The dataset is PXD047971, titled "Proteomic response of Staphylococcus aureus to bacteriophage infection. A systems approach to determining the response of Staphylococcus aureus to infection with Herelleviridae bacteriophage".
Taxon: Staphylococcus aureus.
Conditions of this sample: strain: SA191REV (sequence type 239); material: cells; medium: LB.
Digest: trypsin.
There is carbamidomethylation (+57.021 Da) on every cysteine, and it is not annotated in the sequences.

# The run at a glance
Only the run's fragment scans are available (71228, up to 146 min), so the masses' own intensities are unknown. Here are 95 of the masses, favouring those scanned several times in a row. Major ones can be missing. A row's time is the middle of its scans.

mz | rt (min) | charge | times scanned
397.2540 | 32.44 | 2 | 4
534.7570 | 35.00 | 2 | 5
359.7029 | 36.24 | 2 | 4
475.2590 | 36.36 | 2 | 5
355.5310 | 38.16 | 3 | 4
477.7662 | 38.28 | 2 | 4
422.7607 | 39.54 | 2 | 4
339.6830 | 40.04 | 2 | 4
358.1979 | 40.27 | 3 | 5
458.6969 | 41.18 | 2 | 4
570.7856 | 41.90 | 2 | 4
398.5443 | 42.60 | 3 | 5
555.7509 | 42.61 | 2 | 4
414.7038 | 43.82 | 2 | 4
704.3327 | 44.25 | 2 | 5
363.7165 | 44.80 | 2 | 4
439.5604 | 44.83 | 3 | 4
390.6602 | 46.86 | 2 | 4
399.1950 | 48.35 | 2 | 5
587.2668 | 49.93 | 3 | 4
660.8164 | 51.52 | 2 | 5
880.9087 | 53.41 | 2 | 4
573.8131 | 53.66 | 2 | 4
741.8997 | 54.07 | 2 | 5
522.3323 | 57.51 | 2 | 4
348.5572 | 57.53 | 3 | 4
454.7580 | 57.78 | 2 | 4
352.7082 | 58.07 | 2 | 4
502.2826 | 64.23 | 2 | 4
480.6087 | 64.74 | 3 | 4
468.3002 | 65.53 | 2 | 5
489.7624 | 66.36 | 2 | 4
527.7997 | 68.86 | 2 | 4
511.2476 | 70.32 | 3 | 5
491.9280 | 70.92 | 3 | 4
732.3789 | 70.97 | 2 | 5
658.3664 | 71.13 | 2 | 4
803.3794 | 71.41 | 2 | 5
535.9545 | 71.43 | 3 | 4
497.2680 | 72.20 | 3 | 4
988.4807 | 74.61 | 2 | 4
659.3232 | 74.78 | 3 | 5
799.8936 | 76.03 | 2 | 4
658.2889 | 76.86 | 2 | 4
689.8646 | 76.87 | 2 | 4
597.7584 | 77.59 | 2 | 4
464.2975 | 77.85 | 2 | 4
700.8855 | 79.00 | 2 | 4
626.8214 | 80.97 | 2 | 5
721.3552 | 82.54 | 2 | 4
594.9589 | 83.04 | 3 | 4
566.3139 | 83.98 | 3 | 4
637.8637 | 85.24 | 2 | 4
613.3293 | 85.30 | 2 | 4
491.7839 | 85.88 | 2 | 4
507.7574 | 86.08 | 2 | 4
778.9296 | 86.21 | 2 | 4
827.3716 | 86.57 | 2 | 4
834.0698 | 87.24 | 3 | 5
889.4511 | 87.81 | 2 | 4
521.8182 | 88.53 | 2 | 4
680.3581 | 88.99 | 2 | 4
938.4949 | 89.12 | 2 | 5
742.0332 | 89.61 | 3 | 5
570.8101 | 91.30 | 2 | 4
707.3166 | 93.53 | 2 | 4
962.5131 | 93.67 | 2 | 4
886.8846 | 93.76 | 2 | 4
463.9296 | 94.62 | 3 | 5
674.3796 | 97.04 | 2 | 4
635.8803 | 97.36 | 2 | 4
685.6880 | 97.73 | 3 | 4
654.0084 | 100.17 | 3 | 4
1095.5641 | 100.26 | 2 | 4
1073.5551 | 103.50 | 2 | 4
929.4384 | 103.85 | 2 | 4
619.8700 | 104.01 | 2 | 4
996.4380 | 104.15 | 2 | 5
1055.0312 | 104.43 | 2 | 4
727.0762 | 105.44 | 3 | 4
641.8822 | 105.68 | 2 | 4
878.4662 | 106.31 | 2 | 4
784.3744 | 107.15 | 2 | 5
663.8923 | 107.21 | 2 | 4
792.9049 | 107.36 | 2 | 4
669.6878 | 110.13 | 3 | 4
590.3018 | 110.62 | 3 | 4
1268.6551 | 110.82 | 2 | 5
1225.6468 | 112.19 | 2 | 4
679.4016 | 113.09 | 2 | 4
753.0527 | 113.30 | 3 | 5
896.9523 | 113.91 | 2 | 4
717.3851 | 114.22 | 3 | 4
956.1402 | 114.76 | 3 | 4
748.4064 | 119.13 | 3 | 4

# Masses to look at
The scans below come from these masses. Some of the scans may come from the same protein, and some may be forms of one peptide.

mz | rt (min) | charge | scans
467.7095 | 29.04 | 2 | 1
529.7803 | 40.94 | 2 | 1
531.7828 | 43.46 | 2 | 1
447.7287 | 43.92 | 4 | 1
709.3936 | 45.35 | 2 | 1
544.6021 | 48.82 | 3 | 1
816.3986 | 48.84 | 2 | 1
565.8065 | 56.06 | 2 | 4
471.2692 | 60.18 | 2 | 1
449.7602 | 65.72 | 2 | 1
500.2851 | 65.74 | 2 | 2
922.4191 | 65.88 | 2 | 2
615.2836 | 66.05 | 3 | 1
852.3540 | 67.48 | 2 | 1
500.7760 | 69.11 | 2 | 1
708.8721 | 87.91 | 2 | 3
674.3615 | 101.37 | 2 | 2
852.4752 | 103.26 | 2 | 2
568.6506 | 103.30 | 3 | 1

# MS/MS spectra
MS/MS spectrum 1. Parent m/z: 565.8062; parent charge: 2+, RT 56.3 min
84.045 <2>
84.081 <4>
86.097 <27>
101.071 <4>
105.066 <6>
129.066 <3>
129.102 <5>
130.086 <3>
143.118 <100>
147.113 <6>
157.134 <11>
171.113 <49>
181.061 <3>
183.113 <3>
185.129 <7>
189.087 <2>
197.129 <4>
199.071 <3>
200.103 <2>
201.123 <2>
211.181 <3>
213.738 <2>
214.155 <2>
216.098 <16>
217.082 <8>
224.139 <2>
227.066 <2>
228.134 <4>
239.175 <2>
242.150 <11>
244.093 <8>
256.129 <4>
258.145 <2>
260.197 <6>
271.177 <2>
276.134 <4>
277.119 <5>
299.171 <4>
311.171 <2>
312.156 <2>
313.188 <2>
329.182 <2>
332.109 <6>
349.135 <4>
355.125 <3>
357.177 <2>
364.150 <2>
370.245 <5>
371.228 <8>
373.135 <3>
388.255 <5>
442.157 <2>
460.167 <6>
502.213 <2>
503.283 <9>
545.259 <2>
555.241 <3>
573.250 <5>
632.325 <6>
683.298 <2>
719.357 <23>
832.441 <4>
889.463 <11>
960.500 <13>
Proposed peptide: AVAGLSEDQLK
Assignment confidence: secure
Assignments: immonium E-H2O at 84.045, immonium K-NH3 at 84.081, immonium L/I at 86.097, immonium Q at 101.071, int AG at 129.066, y1-H2O at 129.102, y1-NH3 at 130.086, a2 at 143.118, y1 at 147.113, b2 at 171.113, int LS-H2O at 183.113, int SE-CO at 189.087, int SE-H2O at 199.071, int LS at 201.123, a3 at 214.155, int DQ-CO at 216.098, int SE at 217.082, b3-H2O at 224.139, int VAG at 228.134, b3 at 242.150, int DQ at 244.093, int GLS at 258.145, y2 at 260.197, a4 at 271.177, b4 at 299.171, int AGLS at 329.182, int SED at 332.109, int EDQ-H2O at 355.125, int DQL at 357.177, y3-H2O at 370.245, y3-NH3 at 371.228, int EDQ at 373.135, y3 at 388.255, int SEDQ at 460.167, y4 at 503.283, y5 at 632.325, y6 at 719.357, y7 at 832.441, y8 at 889.463, y9 at 960.500

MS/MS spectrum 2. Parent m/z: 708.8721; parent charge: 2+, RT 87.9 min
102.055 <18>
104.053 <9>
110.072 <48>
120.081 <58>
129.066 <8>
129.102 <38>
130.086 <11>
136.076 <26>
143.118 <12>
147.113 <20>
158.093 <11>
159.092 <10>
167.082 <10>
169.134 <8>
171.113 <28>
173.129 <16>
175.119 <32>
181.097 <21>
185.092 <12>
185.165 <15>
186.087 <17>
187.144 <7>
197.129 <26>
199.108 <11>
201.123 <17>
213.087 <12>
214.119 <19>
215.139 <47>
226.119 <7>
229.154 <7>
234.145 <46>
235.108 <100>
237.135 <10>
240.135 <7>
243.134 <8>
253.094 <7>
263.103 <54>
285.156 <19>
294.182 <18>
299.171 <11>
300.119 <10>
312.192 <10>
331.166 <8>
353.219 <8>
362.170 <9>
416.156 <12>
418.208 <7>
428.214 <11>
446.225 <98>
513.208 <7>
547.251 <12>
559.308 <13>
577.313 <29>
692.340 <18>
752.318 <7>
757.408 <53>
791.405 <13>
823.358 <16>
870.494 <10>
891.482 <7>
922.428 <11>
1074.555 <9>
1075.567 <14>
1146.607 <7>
Proposed peptide: DFVNALPTLPDSK
Assignment confidence: secure
Assignments: immonium F at 120.081, y1-H2O at 129.102, y1-NH3 at 130.086, y1 at 147.113, y2 at 234.145, a2 at 235.108, b2 at 263.103, int VNA at 285.156, int LPT-H2O at 294.182, int NAL at 299.171, int PDS at 300.119, int LPT at 312.192, b3 at 362.170, y4-H2O at 428.214, y4 at 446.225, b5 at 547.251, y5 at 559.308, y7 at 757.408, y8 at 870.494

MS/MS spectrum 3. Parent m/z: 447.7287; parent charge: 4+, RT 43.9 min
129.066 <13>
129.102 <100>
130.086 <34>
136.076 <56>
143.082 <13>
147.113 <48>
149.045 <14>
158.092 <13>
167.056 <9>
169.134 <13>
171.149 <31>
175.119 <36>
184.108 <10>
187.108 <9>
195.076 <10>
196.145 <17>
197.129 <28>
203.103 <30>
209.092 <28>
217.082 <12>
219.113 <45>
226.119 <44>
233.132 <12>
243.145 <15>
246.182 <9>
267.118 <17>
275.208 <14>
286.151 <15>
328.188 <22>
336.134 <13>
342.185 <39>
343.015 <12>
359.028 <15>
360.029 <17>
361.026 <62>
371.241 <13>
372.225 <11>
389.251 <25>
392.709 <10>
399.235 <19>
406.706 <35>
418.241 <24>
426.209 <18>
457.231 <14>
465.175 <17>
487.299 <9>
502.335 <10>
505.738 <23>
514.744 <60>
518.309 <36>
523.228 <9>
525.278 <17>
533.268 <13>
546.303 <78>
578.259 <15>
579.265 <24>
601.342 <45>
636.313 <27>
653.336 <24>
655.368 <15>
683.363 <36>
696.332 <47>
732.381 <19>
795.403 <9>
Proposed peptide: RELFHETDEEINKK
Assignment confidence: secure
Assignments: y1-H2O at 129.102, y1-NH3 at 130.086, y1 at 147.113, y2 at 275.208, b2 at 286.151, b5(2+) at 342.185, a3 at 371.241, y3-NH3 at 372.225, y3 at 389.251, b3 at 399.235, b6(2+) at 406.706, b7(2+) at 457.231, y4 at 502.335, b8-H2O(2+) at 505.738, b8(2+) at 514.744, a4 at 518.309, b4 at 546.303, b9(2+) at 579.265, a5 at 655.368, b5 at 683.363

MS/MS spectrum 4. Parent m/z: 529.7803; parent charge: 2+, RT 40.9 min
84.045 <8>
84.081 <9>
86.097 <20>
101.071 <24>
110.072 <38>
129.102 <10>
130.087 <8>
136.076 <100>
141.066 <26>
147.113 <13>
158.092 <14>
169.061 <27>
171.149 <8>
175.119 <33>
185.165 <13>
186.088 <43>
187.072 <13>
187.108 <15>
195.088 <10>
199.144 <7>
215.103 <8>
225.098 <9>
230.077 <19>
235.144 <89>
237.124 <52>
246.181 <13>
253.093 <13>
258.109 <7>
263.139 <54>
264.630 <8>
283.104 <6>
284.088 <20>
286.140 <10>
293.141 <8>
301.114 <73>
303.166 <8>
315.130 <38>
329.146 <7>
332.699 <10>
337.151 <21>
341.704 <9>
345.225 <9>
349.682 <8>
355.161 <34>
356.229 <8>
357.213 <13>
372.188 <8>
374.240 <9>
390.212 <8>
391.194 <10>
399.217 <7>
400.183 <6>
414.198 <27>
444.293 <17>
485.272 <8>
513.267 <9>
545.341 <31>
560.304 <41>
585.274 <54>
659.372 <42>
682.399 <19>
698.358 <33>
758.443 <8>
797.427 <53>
Proposed peptide: ANDVVGEQVK
Assignment confidence: probable
Assignments: immonium E-H2O at 84.045, immonium K-NH3 at 84.081, immonium Q at 101.071, y1-H2O at 129.102, y1-NH3 at 130.087, y1 at 147.113, a2 at 158.092, b2-NH3 at 169.061, b2 at 186.088, y2 at 246.181, b3-H2O at 283.104, b3-NH3 at 284.088, int VGE at 286.140, b3 at 301.114, int GEQ at 315.130, int NDV at 329.146, y3-H2O at 356.229, y3-NH3 at 357.213, a4 at 372.188, y3 at 374.240, b4 at 400.183, int VGEQ at 414.198, y4-H2O at 485.272, y5 at 560.304, y6 at 659.372, y7 at 758.443

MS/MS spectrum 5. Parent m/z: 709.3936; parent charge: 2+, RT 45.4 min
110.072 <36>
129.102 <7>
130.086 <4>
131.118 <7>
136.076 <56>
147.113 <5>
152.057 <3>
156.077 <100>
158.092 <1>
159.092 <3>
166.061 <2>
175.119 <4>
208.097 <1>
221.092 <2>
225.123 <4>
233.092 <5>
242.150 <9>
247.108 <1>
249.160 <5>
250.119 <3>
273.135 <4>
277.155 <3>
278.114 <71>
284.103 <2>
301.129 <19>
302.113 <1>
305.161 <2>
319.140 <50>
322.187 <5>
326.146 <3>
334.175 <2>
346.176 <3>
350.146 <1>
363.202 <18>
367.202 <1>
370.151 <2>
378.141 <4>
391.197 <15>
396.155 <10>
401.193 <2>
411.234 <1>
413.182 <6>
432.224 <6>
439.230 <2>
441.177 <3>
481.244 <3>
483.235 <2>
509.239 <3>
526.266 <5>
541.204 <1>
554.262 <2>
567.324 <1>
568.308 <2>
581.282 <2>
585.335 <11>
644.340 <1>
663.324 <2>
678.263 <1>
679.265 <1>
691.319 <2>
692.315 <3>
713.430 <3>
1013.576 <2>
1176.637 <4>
Proposed peptide: IQYGGSVKPNNIK
Assignment confidence: probable
Assignments: y1-H2O at 129.102, y1-NH3 at 130.086, immonium Y at 136.076, y1 at 147.113, b2-NH3 at 225.123, b2 at 242.150, y5-NH3 at 568.308, y5 at 585.335, y12-NH3(2+) at 644.340, y6 at 713.430, y10 at 1013.576, y11 at 1176.637

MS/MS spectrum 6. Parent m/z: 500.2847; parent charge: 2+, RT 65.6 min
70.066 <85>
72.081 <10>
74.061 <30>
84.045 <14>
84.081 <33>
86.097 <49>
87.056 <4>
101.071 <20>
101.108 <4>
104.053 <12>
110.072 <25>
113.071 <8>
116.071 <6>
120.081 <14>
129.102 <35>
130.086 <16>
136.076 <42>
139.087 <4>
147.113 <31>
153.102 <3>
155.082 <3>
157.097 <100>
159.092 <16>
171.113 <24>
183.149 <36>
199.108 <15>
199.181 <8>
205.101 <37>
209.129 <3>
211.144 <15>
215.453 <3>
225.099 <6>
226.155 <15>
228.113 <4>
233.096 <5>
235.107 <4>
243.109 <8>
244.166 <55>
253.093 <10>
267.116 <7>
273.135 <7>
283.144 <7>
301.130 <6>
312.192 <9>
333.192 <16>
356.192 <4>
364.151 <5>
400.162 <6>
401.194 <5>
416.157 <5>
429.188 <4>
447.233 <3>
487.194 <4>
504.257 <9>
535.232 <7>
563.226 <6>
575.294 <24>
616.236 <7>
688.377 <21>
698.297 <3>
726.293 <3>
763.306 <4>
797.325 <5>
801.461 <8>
Proposed peptide: TPIIAGNWK
Assignment confidence: secure
Assignments: immonium P at 70.066, a1 at 74.061, immonium K-NH3 at 84.081, immonium L/I at 86.097, immonium N at 87.056, immonium K at 101.108, y1-H2O at 129.102, y1-NH3 at 130.086, y1 at 147.113, immonium W at 159.092, a2 at 171.113, b2 at 199.108, int AGN at 243.109, b3 at 312.192, y2 at 333.192, int IAGN at 356.192, int AGNW at 429.188, y3 at 447.233, y4 at 504.257, y5 at 575.294, y6 at 688.377, y7 at 801.461

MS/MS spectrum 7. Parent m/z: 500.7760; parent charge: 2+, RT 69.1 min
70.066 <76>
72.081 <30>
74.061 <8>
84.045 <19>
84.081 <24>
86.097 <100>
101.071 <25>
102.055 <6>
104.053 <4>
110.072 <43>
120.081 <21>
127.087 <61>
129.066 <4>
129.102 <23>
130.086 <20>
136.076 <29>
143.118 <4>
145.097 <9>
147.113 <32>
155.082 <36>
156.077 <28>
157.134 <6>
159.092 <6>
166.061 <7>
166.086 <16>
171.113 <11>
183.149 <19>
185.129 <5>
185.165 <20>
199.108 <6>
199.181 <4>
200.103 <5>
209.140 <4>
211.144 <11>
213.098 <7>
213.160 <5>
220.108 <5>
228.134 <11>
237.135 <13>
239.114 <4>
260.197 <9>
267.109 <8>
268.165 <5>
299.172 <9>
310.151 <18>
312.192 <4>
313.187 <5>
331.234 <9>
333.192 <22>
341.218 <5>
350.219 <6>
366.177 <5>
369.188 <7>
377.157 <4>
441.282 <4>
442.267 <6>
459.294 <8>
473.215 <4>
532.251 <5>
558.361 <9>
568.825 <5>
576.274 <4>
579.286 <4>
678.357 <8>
Proposed peptide: TPIIAGN[+0.9840]WK
Assignment confidence: uncertain
Assignments: immonium P at 70.066, a1 at 74.061, immonium K-NH3 at 84.081, immonium L/I at 86.097, y1-H2O at 129.102, y1-NH3 at 130.086, y1 at 147.113, immonium W at 159.092, a2 at 171.113, b2 at 199.108, b3 at 312.192, y2 at 333.192, y5 at 576.274

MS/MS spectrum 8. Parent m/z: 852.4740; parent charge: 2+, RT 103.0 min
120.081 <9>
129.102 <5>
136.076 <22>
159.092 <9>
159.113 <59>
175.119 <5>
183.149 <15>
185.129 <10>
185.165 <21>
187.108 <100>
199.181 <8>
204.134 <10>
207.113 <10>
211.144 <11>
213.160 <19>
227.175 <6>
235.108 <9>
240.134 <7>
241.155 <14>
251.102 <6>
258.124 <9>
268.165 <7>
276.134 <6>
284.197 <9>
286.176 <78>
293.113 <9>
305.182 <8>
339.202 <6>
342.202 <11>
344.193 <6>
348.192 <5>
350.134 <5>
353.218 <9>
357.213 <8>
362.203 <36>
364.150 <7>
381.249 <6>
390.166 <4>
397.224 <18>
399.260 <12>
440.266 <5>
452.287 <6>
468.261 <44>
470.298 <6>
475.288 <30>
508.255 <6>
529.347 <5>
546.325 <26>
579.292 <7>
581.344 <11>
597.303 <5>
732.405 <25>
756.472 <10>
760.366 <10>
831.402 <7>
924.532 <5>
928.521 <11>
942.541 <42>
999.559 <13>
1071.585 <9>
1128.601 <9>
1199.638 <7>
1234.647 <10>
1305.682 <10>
Proposed peptide: SVVIAYEPIWAIGTGK
Assignment confidence: secure
Assignments: y1-H2O at 129.102, immonium Y at 136.076, immonium W at 159.092, a2 at 159.113, int PI-CO at 183.149, int IA at 185.129, int VI-CO at 185.165, b2 at 187.108, y2 at 204.134, int AY-CO at 207.113, int PI at 211.144, int VI at 213.160, int AY at 235.108, int WA at 258.124, b3-H2O at 268.165, int VIA at 284.197, b3 at 286.176, int YE at 293.113, y3 at 305.182, y4-H2O at 344.193, int IAY at 348.192, y4 at 362.203, int AYE at 364.150, b4-H2O at 381.249, int YEP at 390.166, int PIW at 397.224, b4 at 399.260, b5-H2O at 452.287, int PIWA at 468.261, b5 at 470.298, y5 at 475.288, y6 at 546.325, int PIWAI at 581.344, y7 at 732.405, y9-H2O at 924.532, y9 at 942.541, y10 at 1071.585, y11 at 1234.647, y12 at 1305.682
Likely co-fragmented peptide: LLDYAEAGDNIGALLR/2 at m/z 852.45, with y1 at 175.119, b2 at 227.175, b3 at 342.202, y5 at 529.347, y7 at 756.472, y9 at 928.521, y10 at 999.559, y11 at 1128.601, y12 at 1199.638

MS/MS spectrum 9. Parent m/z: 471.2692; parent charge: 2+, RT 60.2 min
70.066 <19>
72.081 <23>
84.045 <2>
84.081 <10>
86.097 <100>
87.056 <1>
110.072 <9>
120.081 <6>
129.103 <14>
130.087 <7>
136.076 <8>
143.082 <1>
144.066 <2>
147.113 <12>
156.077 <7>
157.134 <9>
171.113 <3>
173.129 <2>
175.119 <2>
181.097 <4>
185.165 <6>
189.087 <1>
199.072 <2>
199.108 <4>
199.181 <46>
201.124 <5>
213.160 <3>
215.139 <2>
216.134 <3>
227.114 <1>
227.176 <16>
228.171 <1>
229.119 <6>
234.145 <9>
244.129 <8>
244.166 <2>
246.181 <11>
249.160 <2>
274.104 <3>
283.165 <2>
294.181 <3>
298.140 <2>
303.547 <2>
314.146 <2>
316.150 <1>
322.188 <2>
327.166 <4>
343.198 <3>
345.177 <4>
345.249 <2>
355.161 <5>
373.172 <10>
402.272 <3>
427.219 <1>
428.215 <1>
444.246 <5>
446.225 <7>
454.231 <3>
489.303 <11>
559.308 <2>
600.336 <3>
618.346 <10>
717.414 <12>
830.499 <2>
Relative to scan 2, the neutral mass is about 475.21 Da lighter. Shared peaks include scan 2's y1, y2, y4 and y5.
Proposed peptide: ALPTLPDSK
Assignment confidence: favoured
Assignments: immonium P at 70.066, immonium K-NH3 at 84.081, immonium L/I at 86.097, y1-H2O at 129.103, y1-NH3 at 130.087, y1 at 147.113, a2 at 157.134, y2-H2O at 216.134, y2 at 234.145, int TLPD at 427.219, y4-H2O at 428.215, y4 at 446.225, y5 at 559.308

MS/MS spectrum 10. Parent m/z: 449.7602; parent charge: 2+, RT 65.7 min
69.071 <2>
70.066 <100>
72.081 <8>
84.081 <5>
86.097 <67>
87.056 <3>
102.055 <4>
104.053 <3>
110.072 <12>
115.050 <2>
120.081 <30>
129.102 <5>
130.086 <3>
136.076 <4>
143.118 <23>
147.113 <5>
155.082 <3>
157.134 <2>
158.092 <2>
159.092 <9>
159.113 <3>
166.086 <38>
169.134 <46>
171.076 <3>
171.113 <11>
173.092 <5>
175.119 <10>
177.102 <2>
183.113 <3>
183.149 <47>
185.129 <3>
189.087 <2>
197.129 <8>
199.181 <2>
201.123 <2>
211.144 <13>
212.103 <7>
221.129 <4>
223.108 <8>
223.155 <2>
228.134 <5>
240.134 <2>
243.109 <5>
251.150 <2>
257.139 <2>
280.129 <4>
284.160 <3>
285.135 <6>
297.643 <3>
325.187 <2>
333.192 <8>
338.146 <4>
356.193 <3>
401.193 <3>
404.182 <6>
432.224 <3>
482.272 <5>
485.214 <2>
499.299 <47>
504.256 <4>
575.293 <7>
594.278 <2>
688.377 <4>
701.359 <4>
Compared with scan 6, the neutral mass is about 101.05 Da lighter. Recurring here: scan 6's y1, y2, y4, y5 and y6. Shifted by that mass: that scan's b3 to 211.144 (b2 here).
Proposed peptide: PIIAGNWK
Assignment confidence: favoured
Assignments: immonium P at 70.066, immonium K-NH3 at 84.081, immonium L/I at 86.097, immonium N at 87.056, y1-H2O at 129.102, y1-NH3 at 130.086, y1 at 147.113, int IA-CO at 157.134, immonium W at 159.092, a2 at 183.149, int IA at 185.129, b2 at 211.144, int AGN at 243.109, y2 at 333.192, int IAGN at 356.193, y4 at 504.256, y5 at 575.293, y6 at 688.377

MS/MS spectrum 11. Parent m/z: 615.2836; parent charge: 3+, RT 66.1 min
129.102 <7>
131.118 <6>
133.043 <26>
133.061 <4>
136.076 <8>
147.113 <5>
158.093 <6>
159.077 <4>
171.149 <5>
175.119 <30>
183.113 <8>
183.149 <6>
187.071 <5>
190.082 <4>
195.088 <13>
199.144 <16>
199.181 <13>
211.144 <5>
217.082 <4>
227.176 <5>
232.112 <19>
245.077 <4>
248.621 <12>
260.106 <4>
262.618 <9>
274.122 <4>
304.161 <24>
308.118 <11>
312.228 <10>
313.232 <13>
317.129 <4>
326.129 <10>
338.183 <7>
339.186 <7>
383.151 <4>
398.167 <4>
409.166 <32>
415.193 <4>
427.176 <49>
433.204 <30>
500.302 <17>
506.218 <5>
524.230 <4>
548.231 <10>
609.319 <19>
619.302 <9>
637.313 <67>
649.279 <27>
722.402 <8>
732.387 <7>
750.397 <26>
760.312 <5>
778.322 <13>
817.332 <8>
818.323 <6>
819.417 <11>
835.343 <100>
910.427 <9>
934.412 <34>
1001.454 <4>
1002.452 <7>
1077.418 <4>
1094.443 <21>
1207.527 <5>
Proposed peptide: HGMTPIICVGETDEER
Assignment confidence: secure
Assignments: immonium C(cam) at 133.043, y1-NH3 at 158.093, int GE-CO at 159.077, y1 at 175.119, int PI-CO at 183.149, int GE at 187.071, b2 at 195.088, int II-CO at 199.181, int PI at 211.144, int TD at 217.082, int II at 227.176, int CV-CO at 232.112, int DE at 245.077, int CV at 260.106, b5(2+) at 262.618, int IC at 274.122, y2 at 304.161, b3-H2O at 308.118, int CVG at 317.129, b3 at 326.129, b4-H2O at 409.166, y3-H2O at 415.193, b4 at 427.176, y3 at 433.204, b5-H2O at 506.218, b5 at 524.230, y4 at 548.231, a6 at 609.319, b6-H2O at 619.302, b6 at 637.313, y5 at 649.279, a7 at 722.402, b7-H2O at 732.387, b7 at 750.397, y6-H2O at 760.312, y6 at 778.322, y7-H2O at 817.332, y7-NH3 at 818.323, y7 at 835.343, b8 at 910.427, y8 at 934.412, y9-NH3 at 1077.418, y9 at 1094.443, y10 at 1207.527

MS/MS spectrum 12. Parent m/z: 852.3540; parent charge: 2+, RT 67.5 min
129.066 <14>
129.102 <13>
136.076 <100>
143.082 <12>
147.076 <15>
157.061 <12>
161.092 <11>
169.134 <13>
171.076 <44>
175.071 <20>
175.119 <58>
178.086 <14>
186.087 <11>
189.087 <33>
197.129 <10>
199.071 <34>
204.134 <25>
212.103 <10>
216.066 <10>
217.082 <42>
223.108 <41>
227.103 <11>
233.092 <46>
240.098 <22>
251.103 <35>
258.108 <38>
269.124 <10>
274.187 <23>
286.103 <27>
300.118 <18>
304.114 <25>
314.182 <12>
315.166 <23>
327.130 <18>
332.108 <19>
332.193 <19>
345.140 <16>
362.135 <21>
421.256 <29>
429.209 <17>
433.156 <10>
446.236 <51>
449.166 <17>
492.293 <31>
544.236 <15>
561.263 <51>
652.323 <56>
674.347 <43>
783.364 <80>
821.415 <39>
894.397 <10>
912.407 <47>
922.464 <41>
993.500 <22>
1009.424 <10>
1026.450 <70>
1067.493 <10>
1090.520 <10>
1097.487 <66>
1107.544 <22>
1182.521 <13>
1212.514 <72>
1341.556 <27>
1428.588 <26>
Proposed peptide: SSTSEDANEMCAFVR
Assignment confidence: secure
Assignments: a2 at 147.076, b2-H2O at 157.061, b2 at 175.071, y1 at 175.119, b3-H2O at 258.108, y2 at 274.187, int SED at 332.108, b4-H2O at 345.140, y3 at 421.256, int TSED at 433.156, y4 at 492.293, y5 at 652.323, y6 at 783.364, y7-H2O at 894.397, y7 at 912.407, y8-NH3 at 1009.424, y8 at 1026.450, y9 at 1097.487, y10 at 1212.514, y11 at 1341.556, y12 at 1428.588

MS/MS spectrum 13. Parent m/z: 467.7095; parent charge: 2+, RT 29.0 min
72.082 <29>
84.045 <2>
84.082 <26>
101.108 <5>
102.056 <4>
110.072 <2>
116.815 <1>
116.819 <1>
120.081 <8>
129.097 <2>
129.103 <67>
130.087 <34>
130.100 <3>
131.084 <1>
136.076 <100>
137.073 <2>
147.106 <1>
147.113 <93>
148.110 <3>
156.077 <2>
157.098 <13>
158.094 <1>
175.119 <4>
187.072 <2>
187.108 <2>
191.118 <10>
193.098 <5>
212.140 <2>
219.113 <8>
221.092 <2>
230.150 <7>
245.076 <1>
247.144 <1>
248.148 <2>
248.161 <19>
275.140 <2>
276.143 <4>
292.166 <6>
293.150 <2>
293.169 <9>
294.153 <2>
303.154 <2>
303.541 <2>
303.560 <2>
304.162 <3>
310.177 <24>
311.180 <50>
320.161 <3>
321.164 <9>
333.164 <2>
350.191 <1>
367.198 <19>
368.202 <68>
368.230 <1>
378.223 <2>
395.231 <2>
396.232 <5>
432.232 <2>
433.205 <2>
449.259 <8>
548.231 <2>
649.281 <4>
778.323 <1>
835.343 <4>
Relative to scan 11, this peptide measures about 909.42 Da lighter. Shared peaks include scan 11's y1, y2, y3, y4, y5, y6 and y7.
Proposed peptide: VGETDEER
Assignment confidence: probable
Assignments: immonium V at 72.082, immonium E-H2O at 84.045, immonium E at 102.056, a2 at 129.103, b2 at 157.098, y1-NH3 at 158.094, y1 at 175.119, y2 at 304.162, y3 at 433.205, y4 at 548.231, y5 at 649.281, y6 at 778.323, y7 at 835.343

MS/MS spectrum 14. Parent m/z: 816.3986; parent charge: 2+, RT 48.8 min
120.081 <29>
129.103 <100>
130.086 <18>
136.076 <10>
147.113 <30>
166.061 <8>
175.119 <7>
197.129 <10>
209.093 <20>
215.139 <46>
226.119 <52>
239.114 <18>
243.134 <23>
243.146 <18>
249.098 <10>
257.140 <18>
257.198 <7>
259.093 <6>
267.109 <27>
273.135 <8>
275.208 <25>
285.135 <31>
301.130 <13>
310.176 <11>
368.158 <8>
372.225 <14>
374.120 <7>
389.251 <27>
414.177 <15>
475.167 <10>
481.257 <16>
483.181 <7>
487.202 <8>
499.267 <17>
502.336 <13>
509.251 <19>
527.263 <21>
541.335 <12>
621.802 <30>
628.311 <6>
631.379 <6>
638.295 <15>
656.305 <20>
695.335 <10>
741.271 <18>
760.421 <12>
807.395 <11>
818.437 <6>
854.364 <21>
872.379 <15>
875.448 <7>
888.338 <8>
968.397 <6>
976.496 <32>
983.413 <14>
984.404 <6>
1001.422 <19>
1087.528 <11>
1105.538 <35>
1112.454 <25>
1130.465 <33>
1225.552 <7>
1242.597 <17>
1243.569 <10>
Against scan 3, this peptide measures about 156.10 Da lighter. Shared peaks include scan 3's y1, y2, y3 and y4. Shifted by that mass: scan 3's b3 to 243.134 (b2 here), b5 to 527.263 (b4 here).
Proposed peptide: ELFHETDEEINKK
Assignment confidence: secure
Assignments: immonium F at 120.081, y1-H2O at 129.103, y1-NH3 at 130.086, y1 at 147.113, a2 at 215.139, int HE-CO at 239.114, b2 at 243.134, int NK at 243.146, int HE-H2O at 249.098, int FH-CO at 257.140, y2-H2O at 257.198, int EE at 259.093, int HE at 267.109, y2 at 275.208, int FH at 285.135, int HET at 368.158, y3-NH3 at 372.225, int DEE at 374.120, y3 at 389.251, int FHE at 414.177, int ETDE at 475.167, int HETD at 483.181, int DEEI at 487.202, a4 at 499.267, y4 at 502.336, b4-H2O at 509.251, b4 at 527.263, y10(2+) at 621.802, a5 at 628.311, y5 at 631.379, b5-H2O at 638.295, b5 at 656.305, y11(2+) at 695.335, y6 at 760.421, precursor-H2O(2+) at 807.395, b7-H2O at 854.364, b7 at 872.379, y7 at 875.448, y8 at 976.496, b8-H2O at 983.413, b8 at 1001.422, y9-H2O at 1087.528, y9 at 1105.538, b9-H2O at 1112.454, b9 at 1130.465, y10 at 1242.597

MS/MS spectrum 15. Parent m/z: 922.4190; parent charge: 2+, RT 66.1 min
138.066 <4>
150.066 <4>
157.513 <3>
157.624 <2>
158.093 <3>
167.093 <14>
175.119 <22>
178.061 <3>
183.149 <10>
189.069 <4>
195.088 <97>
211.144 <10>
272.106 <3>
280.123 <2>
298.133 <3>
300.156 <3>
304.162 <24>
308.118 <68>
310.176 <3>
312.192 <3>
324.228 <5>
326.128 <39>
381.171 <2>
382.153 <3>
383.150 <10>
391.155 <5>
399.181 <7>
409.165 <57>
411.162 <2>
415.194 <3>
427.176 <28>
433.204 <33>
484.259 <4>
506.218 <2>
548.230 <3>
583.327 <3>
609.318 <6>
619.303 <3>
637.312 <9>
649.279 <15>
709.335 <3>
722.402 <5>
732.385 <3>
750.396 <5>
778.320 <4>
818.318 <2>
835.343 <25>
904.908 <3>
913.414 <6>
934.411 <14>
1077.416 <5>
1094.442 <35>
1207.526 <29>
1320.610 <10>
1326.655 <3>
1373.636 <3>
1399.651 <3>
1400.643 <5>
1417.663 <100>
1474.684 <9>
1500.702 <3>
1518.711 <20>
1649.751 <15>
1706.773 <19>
The same neutral mass as scan 11, in a different charge state and at about the same time. Shared peaks include that scan's y3, y4, y5, y6, y7, y8, y9 and y10.
Proposed peptide: HGMTPIICVGETDEER
Assignment confidence: secure
Assignments: y1-NH3 at 158.093, a2 at 167.093, y1 at 175.119, int PI-CO at 183.149, int GM at 189.069, b2 at 195.088, int PI at 211.144, a3 at 298.133, y2 at 304.162, b3-H2O at 308.118, int TPI at 312.192, int PII at 324.228, b3 at 326.128, a4 at 399.181, b4-H2O at 409.165, y3-H2O at 415.194, b4 at 427.176, y3 at 433.204, int PIIC at 484.259, b5-H2O at 506.218, y4 at 548.230, int PIICV at 583.327, a6 at 609.318, b6-H2O at 619.303, b6 at 637.312, y5 at 649.279, y12(2+) at 709.335, a7 at 722.402, b7-H2O at 732.385, b7 at 750.396, y6 at 778.320, y7-NH3 at 818.318, y7 at 835.343, precursor-H2O(2+) at 913.414, y8 at 934.411, y9-NH3 at 1077.416, y9 at 1094.442, y10 at 1207.526, y11 at 1320.610, y12-H2O at 1399.651, y12-NH3 at 1400.643, y12 at 1417.663, y13-H2O at 1500.702, y13 at 1518.711, y14 at 1649.751, y15 at 1706.773

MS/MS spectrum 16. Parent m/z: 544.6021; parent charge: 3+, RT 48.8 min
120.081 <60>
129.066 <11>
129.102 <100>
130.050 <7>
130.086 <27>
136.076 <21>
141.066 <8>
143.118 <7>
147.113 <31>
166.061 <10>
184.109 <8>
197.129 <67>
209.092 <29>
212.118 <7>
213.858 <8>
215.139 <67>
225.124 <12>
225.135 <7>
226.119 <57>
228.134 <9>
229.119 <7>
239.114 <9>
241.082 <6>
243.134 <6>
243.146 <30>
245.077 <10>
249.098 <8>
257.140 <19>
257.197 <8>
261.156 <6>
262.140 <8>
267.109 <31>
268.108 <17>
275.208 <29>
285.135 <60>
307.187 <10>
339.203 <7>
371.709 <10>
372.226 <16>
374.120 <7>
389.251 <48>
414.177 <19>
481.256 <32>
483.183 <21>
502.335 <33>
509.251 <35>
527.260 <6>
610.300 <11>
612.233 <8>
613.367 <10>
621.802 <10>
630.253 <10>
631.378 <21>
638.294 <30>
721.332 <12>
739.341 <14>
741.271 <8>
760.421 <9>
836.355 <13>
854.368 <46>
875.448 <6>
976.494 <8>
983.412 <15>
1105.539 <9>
The same neutral mass as scan 14, at another charge and at about the same time. Shared peaks include that scan's y3, y4, y5, y6, y7, y8, y9 and y10(2+).
Proposed peptide: ELFHETDEEINKK
Assignment confidence: secure
Assignments: immonium F at 120.081, y1-H2O at 129.102, y1-NH3 at 130.086, y1 at 147.113, a2 at 215.139, b2-H2O at 225.124, int IN at 228.134, int HE-CO at 239.114, b2 at 243.134, int NK at 243.146, int DE at 245.077, int HE-H2O at 249.098, int FH-CO at 257.140, y2-H2O at 257.197, int HE at 267.109, y2 at 275.208, int FH at 285.135, y5-H2O(2+) at 307.187, y6-H2O(2+) at 371.709, y3-NH3 at 372.226, int DEE at 374.120, y3 at 389.251, int FHE at 414.177, int HETD at 483.183, y4 at 502.335, b4-H2O at 509.251, b4 at 527.260, y5-H2O at 613.367, y10(2+) at 621.802, y5 at 631.378, b5-H2O at 638.294, b6-H2O at 739.341, y6 at 760.421, b7-H2O at 854.368, y7 at 875.448, y8 at 976.494, b8-H2O at 983.412, y9 at 1105.539

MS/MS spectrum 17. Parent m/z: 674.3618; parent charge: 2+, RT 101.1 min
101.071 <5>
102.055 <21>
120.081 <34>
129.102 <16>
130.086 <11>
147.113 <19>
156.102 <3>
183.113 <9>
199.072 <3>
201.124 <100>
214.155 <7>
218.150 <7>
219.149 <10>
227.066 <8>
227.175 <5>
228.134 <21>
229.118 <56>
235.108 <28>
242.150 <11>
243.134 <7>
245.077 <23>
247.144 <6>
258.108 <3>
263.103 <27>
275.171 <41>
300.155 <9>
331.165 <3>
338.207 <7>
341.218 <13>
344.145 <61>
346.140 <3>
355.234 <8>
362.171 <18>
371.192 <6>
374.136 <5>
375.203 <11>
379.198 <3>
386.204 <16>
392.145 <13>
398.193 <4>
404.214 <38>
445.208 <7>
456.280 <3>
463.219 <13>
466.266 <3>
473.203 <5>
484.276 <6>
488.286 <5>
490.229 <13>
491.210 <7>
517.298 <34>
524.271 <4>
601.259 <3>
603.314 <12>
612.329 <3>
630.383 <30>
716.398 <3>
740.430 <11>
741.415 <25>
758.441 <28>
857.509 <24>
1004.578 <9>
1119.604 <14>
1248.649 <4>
Proposed peptide: VEDFVQLLEGAK
Assignment confidence: secure
Assignments: immonium Q at 101.071, immonium E at 102.055, immonium F at 120.081, y1-H2O at 129.102, y1-NH3 at 130.086, y1 at 147.113, a2 at 201.124, int QL-CO at 214.155, y2 at 218.150, int FV-CO at 219.149, int ED-H2O at 227.066, int LL at 227.175, int VQ at 228.134, b2 at 229.118, int DF-CO at 235.108, int QL at 242.150, int LE at 243.134, int ED at 245.077, int FV at 247.144, int EGA at 258.108, int DF at 263.103, y3 at 275.171, int LEG at 300.155, int VQL at 341.218, b3 at 344.145, int QLL at 355.234, int DFV at 362.171, int LEGA at 371.192, int EDF-H2O at 374.136, int FVQ at 375.203, y4-H2O at 386.204, int EDF at 392.145, y4 at 404.214, a4 at 463.219, b4-H2O at 473.203, int QLLE at 484.276, int FVQL at 488.286, int DFVQ at 490.229, b4 at 491.210, y5 at 517.298, y6 at 630.383, y7-H2O at 740.430, y7-NH3 at 741.415, y7 at 758.441, y8 at 857.509, y9 at 1004.578, y10 at 1119.604, y11 at 1248.649

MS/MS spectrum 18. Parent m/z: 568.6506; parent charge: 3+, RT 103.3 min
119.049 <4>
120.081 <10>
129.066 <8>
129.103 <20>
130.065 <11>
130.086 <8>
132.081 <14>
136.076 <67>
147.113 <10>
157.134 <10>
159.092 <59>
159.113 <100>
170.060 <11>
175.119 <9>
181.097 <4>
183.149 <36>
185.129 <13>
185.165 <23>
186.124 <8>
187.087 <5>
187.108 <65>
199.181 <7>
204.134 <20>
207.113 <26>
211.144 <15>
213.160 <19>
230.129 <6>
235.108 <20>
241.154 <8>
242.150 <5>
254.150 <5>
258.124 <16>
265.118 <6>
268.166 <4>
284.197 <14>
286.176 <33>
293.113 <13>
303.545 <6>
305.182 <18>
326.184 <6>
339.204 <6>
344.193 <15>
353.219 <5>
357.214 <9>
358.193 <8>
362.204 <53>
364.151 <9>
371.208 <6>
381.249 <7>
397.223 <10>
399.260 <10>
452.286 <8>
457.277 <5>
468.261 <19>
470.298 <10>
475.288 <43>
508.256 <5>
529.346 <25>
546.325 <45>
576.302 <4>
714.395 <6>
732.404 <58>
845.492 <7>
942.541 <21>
Same neutral mass as scan 8, at another charge and at about the same time. The peaks in common include that scan's b5, y2, y3, y4, y5, y6, y7 and y9.
Proposed peptide: SVVIAYEPIWAIGTGK
Assignment confidence: secure
Assignments: y1-H2O at 129.103, y1-NH3 at 130.086, immonium Y at 136.076, y1 at 147.113, int IA-CO at 157.134, immonium W at 159.092, a2 at 159.113, int PI-CO at 183.149, int IA at 185.129, int VI-CO at 185.165, y2-H2O at 186.124, b2 at 187.108, y2 at 204.134, int AY-CO at 207.113, int PI at 211.144, int VI at 213.160, int WA-CO at 230.129, int AY at 235.108, int AIG at 242.150, int WA at 258.124, int YE-CO at 265.118, b3-H2O at 268.166, int VIA at 284.197, b3 at 286.176, int YE at 293.113, y3 at 305.182, y4-H2O at 344.193, y7-NH3(2+) at 358.193, y4 at 362.204, int AYE at 364.151, int IWA at 371.208, b4-H2O at 381.249, int PIW at 397.223, b4 at 399.260, b5-H2O at 452.286, y5-H2O at 457.277, int PIWA at 468.261, b5 at 470.298, y5 at 475.288, y6 at 546.325, y7-H2O at 714.395, y7 at 732.404, y8 at 845.492, y9 at 942.541

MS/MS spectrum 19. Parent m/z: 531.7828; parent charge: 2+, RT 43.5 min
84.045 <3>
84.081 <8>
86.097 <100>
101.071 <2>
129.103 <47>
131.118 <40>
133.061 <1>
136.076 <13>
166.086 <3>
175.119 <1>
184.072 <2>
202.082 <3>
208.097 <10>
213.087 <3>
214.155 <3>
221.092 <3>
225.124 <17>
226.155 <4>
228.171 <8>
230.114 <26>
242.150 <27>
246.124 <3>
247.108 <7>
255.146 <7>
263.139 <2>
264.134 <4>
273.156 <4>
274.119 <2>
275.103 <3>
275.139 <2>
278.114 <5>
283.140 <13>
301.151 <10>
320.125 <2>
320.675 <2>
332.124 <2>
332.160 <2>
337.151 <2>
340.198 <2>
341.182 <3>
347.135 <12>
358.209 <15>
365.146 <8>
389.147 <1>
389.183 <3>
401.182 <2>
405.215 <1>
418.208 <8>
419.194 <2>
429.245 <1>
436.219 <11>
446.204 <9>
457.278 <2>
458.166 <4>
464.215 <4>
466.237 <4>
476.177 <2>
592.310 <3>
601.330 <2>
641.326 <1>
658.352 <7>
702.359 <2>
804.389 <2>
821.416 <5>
Relative to scan 5, the neutral mass is about 355.22 Da lighter. The peaks in common include that scan's b2. Moved by the same mass: that scan's y5 to 230.114 (y2 here), y6 to 358.209 (y3 here), y10 to 658.352 (y7 here), y11 to 821.416 (y8 here).
Proposed peptide: IQYGGSVKPN
Assignment confidence: secure
Assignments: immonium Q-NH3 at 84.045, immonium K-NH3 at 84.081, immonium L/I at 86.097, immonium Q at 101.071, y1 at 133.061, immonium Y at 136.076, int GGS-H2O at 184.072, int GGS at 202.082, y2-NH3 at 213.087, a2 at 214.155, int YG at 221.092, b2-NH3 at 225.124, int KP at 226.155, int VK at 228.171, y2 at 230.114, b2 at 242.150, int YGG at 278.114, int GGSV at 301.151, y7-H2O(2+) at 320.675, y3-H2O at 340.198, y3-NH3 at 341.182, y3 at 358.209, int YGGS at 365.146, b3 at 405.215, y4 at 457.278, y9-H2O(2+) at 466.237, y6 at 601.330, y7-NH3 at 641.326, y7 at 658.352, y8-NH3 at 804.389, y8 at 821.416

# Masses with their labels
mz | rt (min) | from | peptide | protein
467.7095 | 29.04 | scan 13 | VGETDEER | tpiA
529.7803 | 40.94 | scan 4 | ANDVVGEQVK | tpiA
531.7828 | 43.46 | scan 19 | IQYGGSVKPN | tpiA
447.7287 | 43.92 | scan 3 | RELFHETDEEINKK | tpiA
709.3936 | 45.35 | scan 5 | IQYGGSVKPNNIK | tpiA
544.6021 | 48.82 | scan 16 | ELFHETDEEINKK | tpiA
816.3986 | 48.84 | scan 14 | ELFHETDEEINKK | tpiA
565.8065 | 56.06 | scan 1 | AVAGLSEDQLK | tpiA
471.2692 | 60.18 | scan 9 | ALPTLPDSK (uncertain) | tpiA, if the peptide is right
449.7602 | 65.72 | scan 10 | PIIAGNWK (uncertain) | tpiA, if the peptide is right
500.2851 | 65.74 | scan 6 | TPIIAGNWK | tpiA
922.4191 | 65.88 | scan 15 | HGMTPIICVGETDEER | tpiA
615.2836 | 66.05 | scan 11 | HGMTPIICVGETDEER | tpiA
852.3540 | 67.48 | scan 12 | SSTSEDANEMCAFVR | tpiA
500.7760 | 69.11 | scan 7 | TPIIAGN[+0.9840]WK (only a guess) | tpiA, if the peptide is right
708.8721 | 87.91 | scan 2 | DFVNALPTLPDSK | tpiA
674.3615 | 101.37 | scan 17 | VEDFVQLLEGAK | tpiA
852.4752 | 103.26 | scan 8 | SVVIAYEPIWAIGTGK | tpiA
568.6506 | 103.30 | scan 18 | SVVIAYEPIWAIGTGK | tpiA

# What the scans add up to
- Scans 1, 2, 3, 4, 5, 6, 8, 11, 12, 13, 14, 15, 16, 17, 18 and 19: 13 peptides of Triosephosphate isomerase (tpiA, P68823). These scans cover residues 3-11, 21-33, 101-114, 121-136, 141-150, 152-193, 210-222 and 242-253 of its 253 residues. Scans 7, 9 and 10 may belong here too.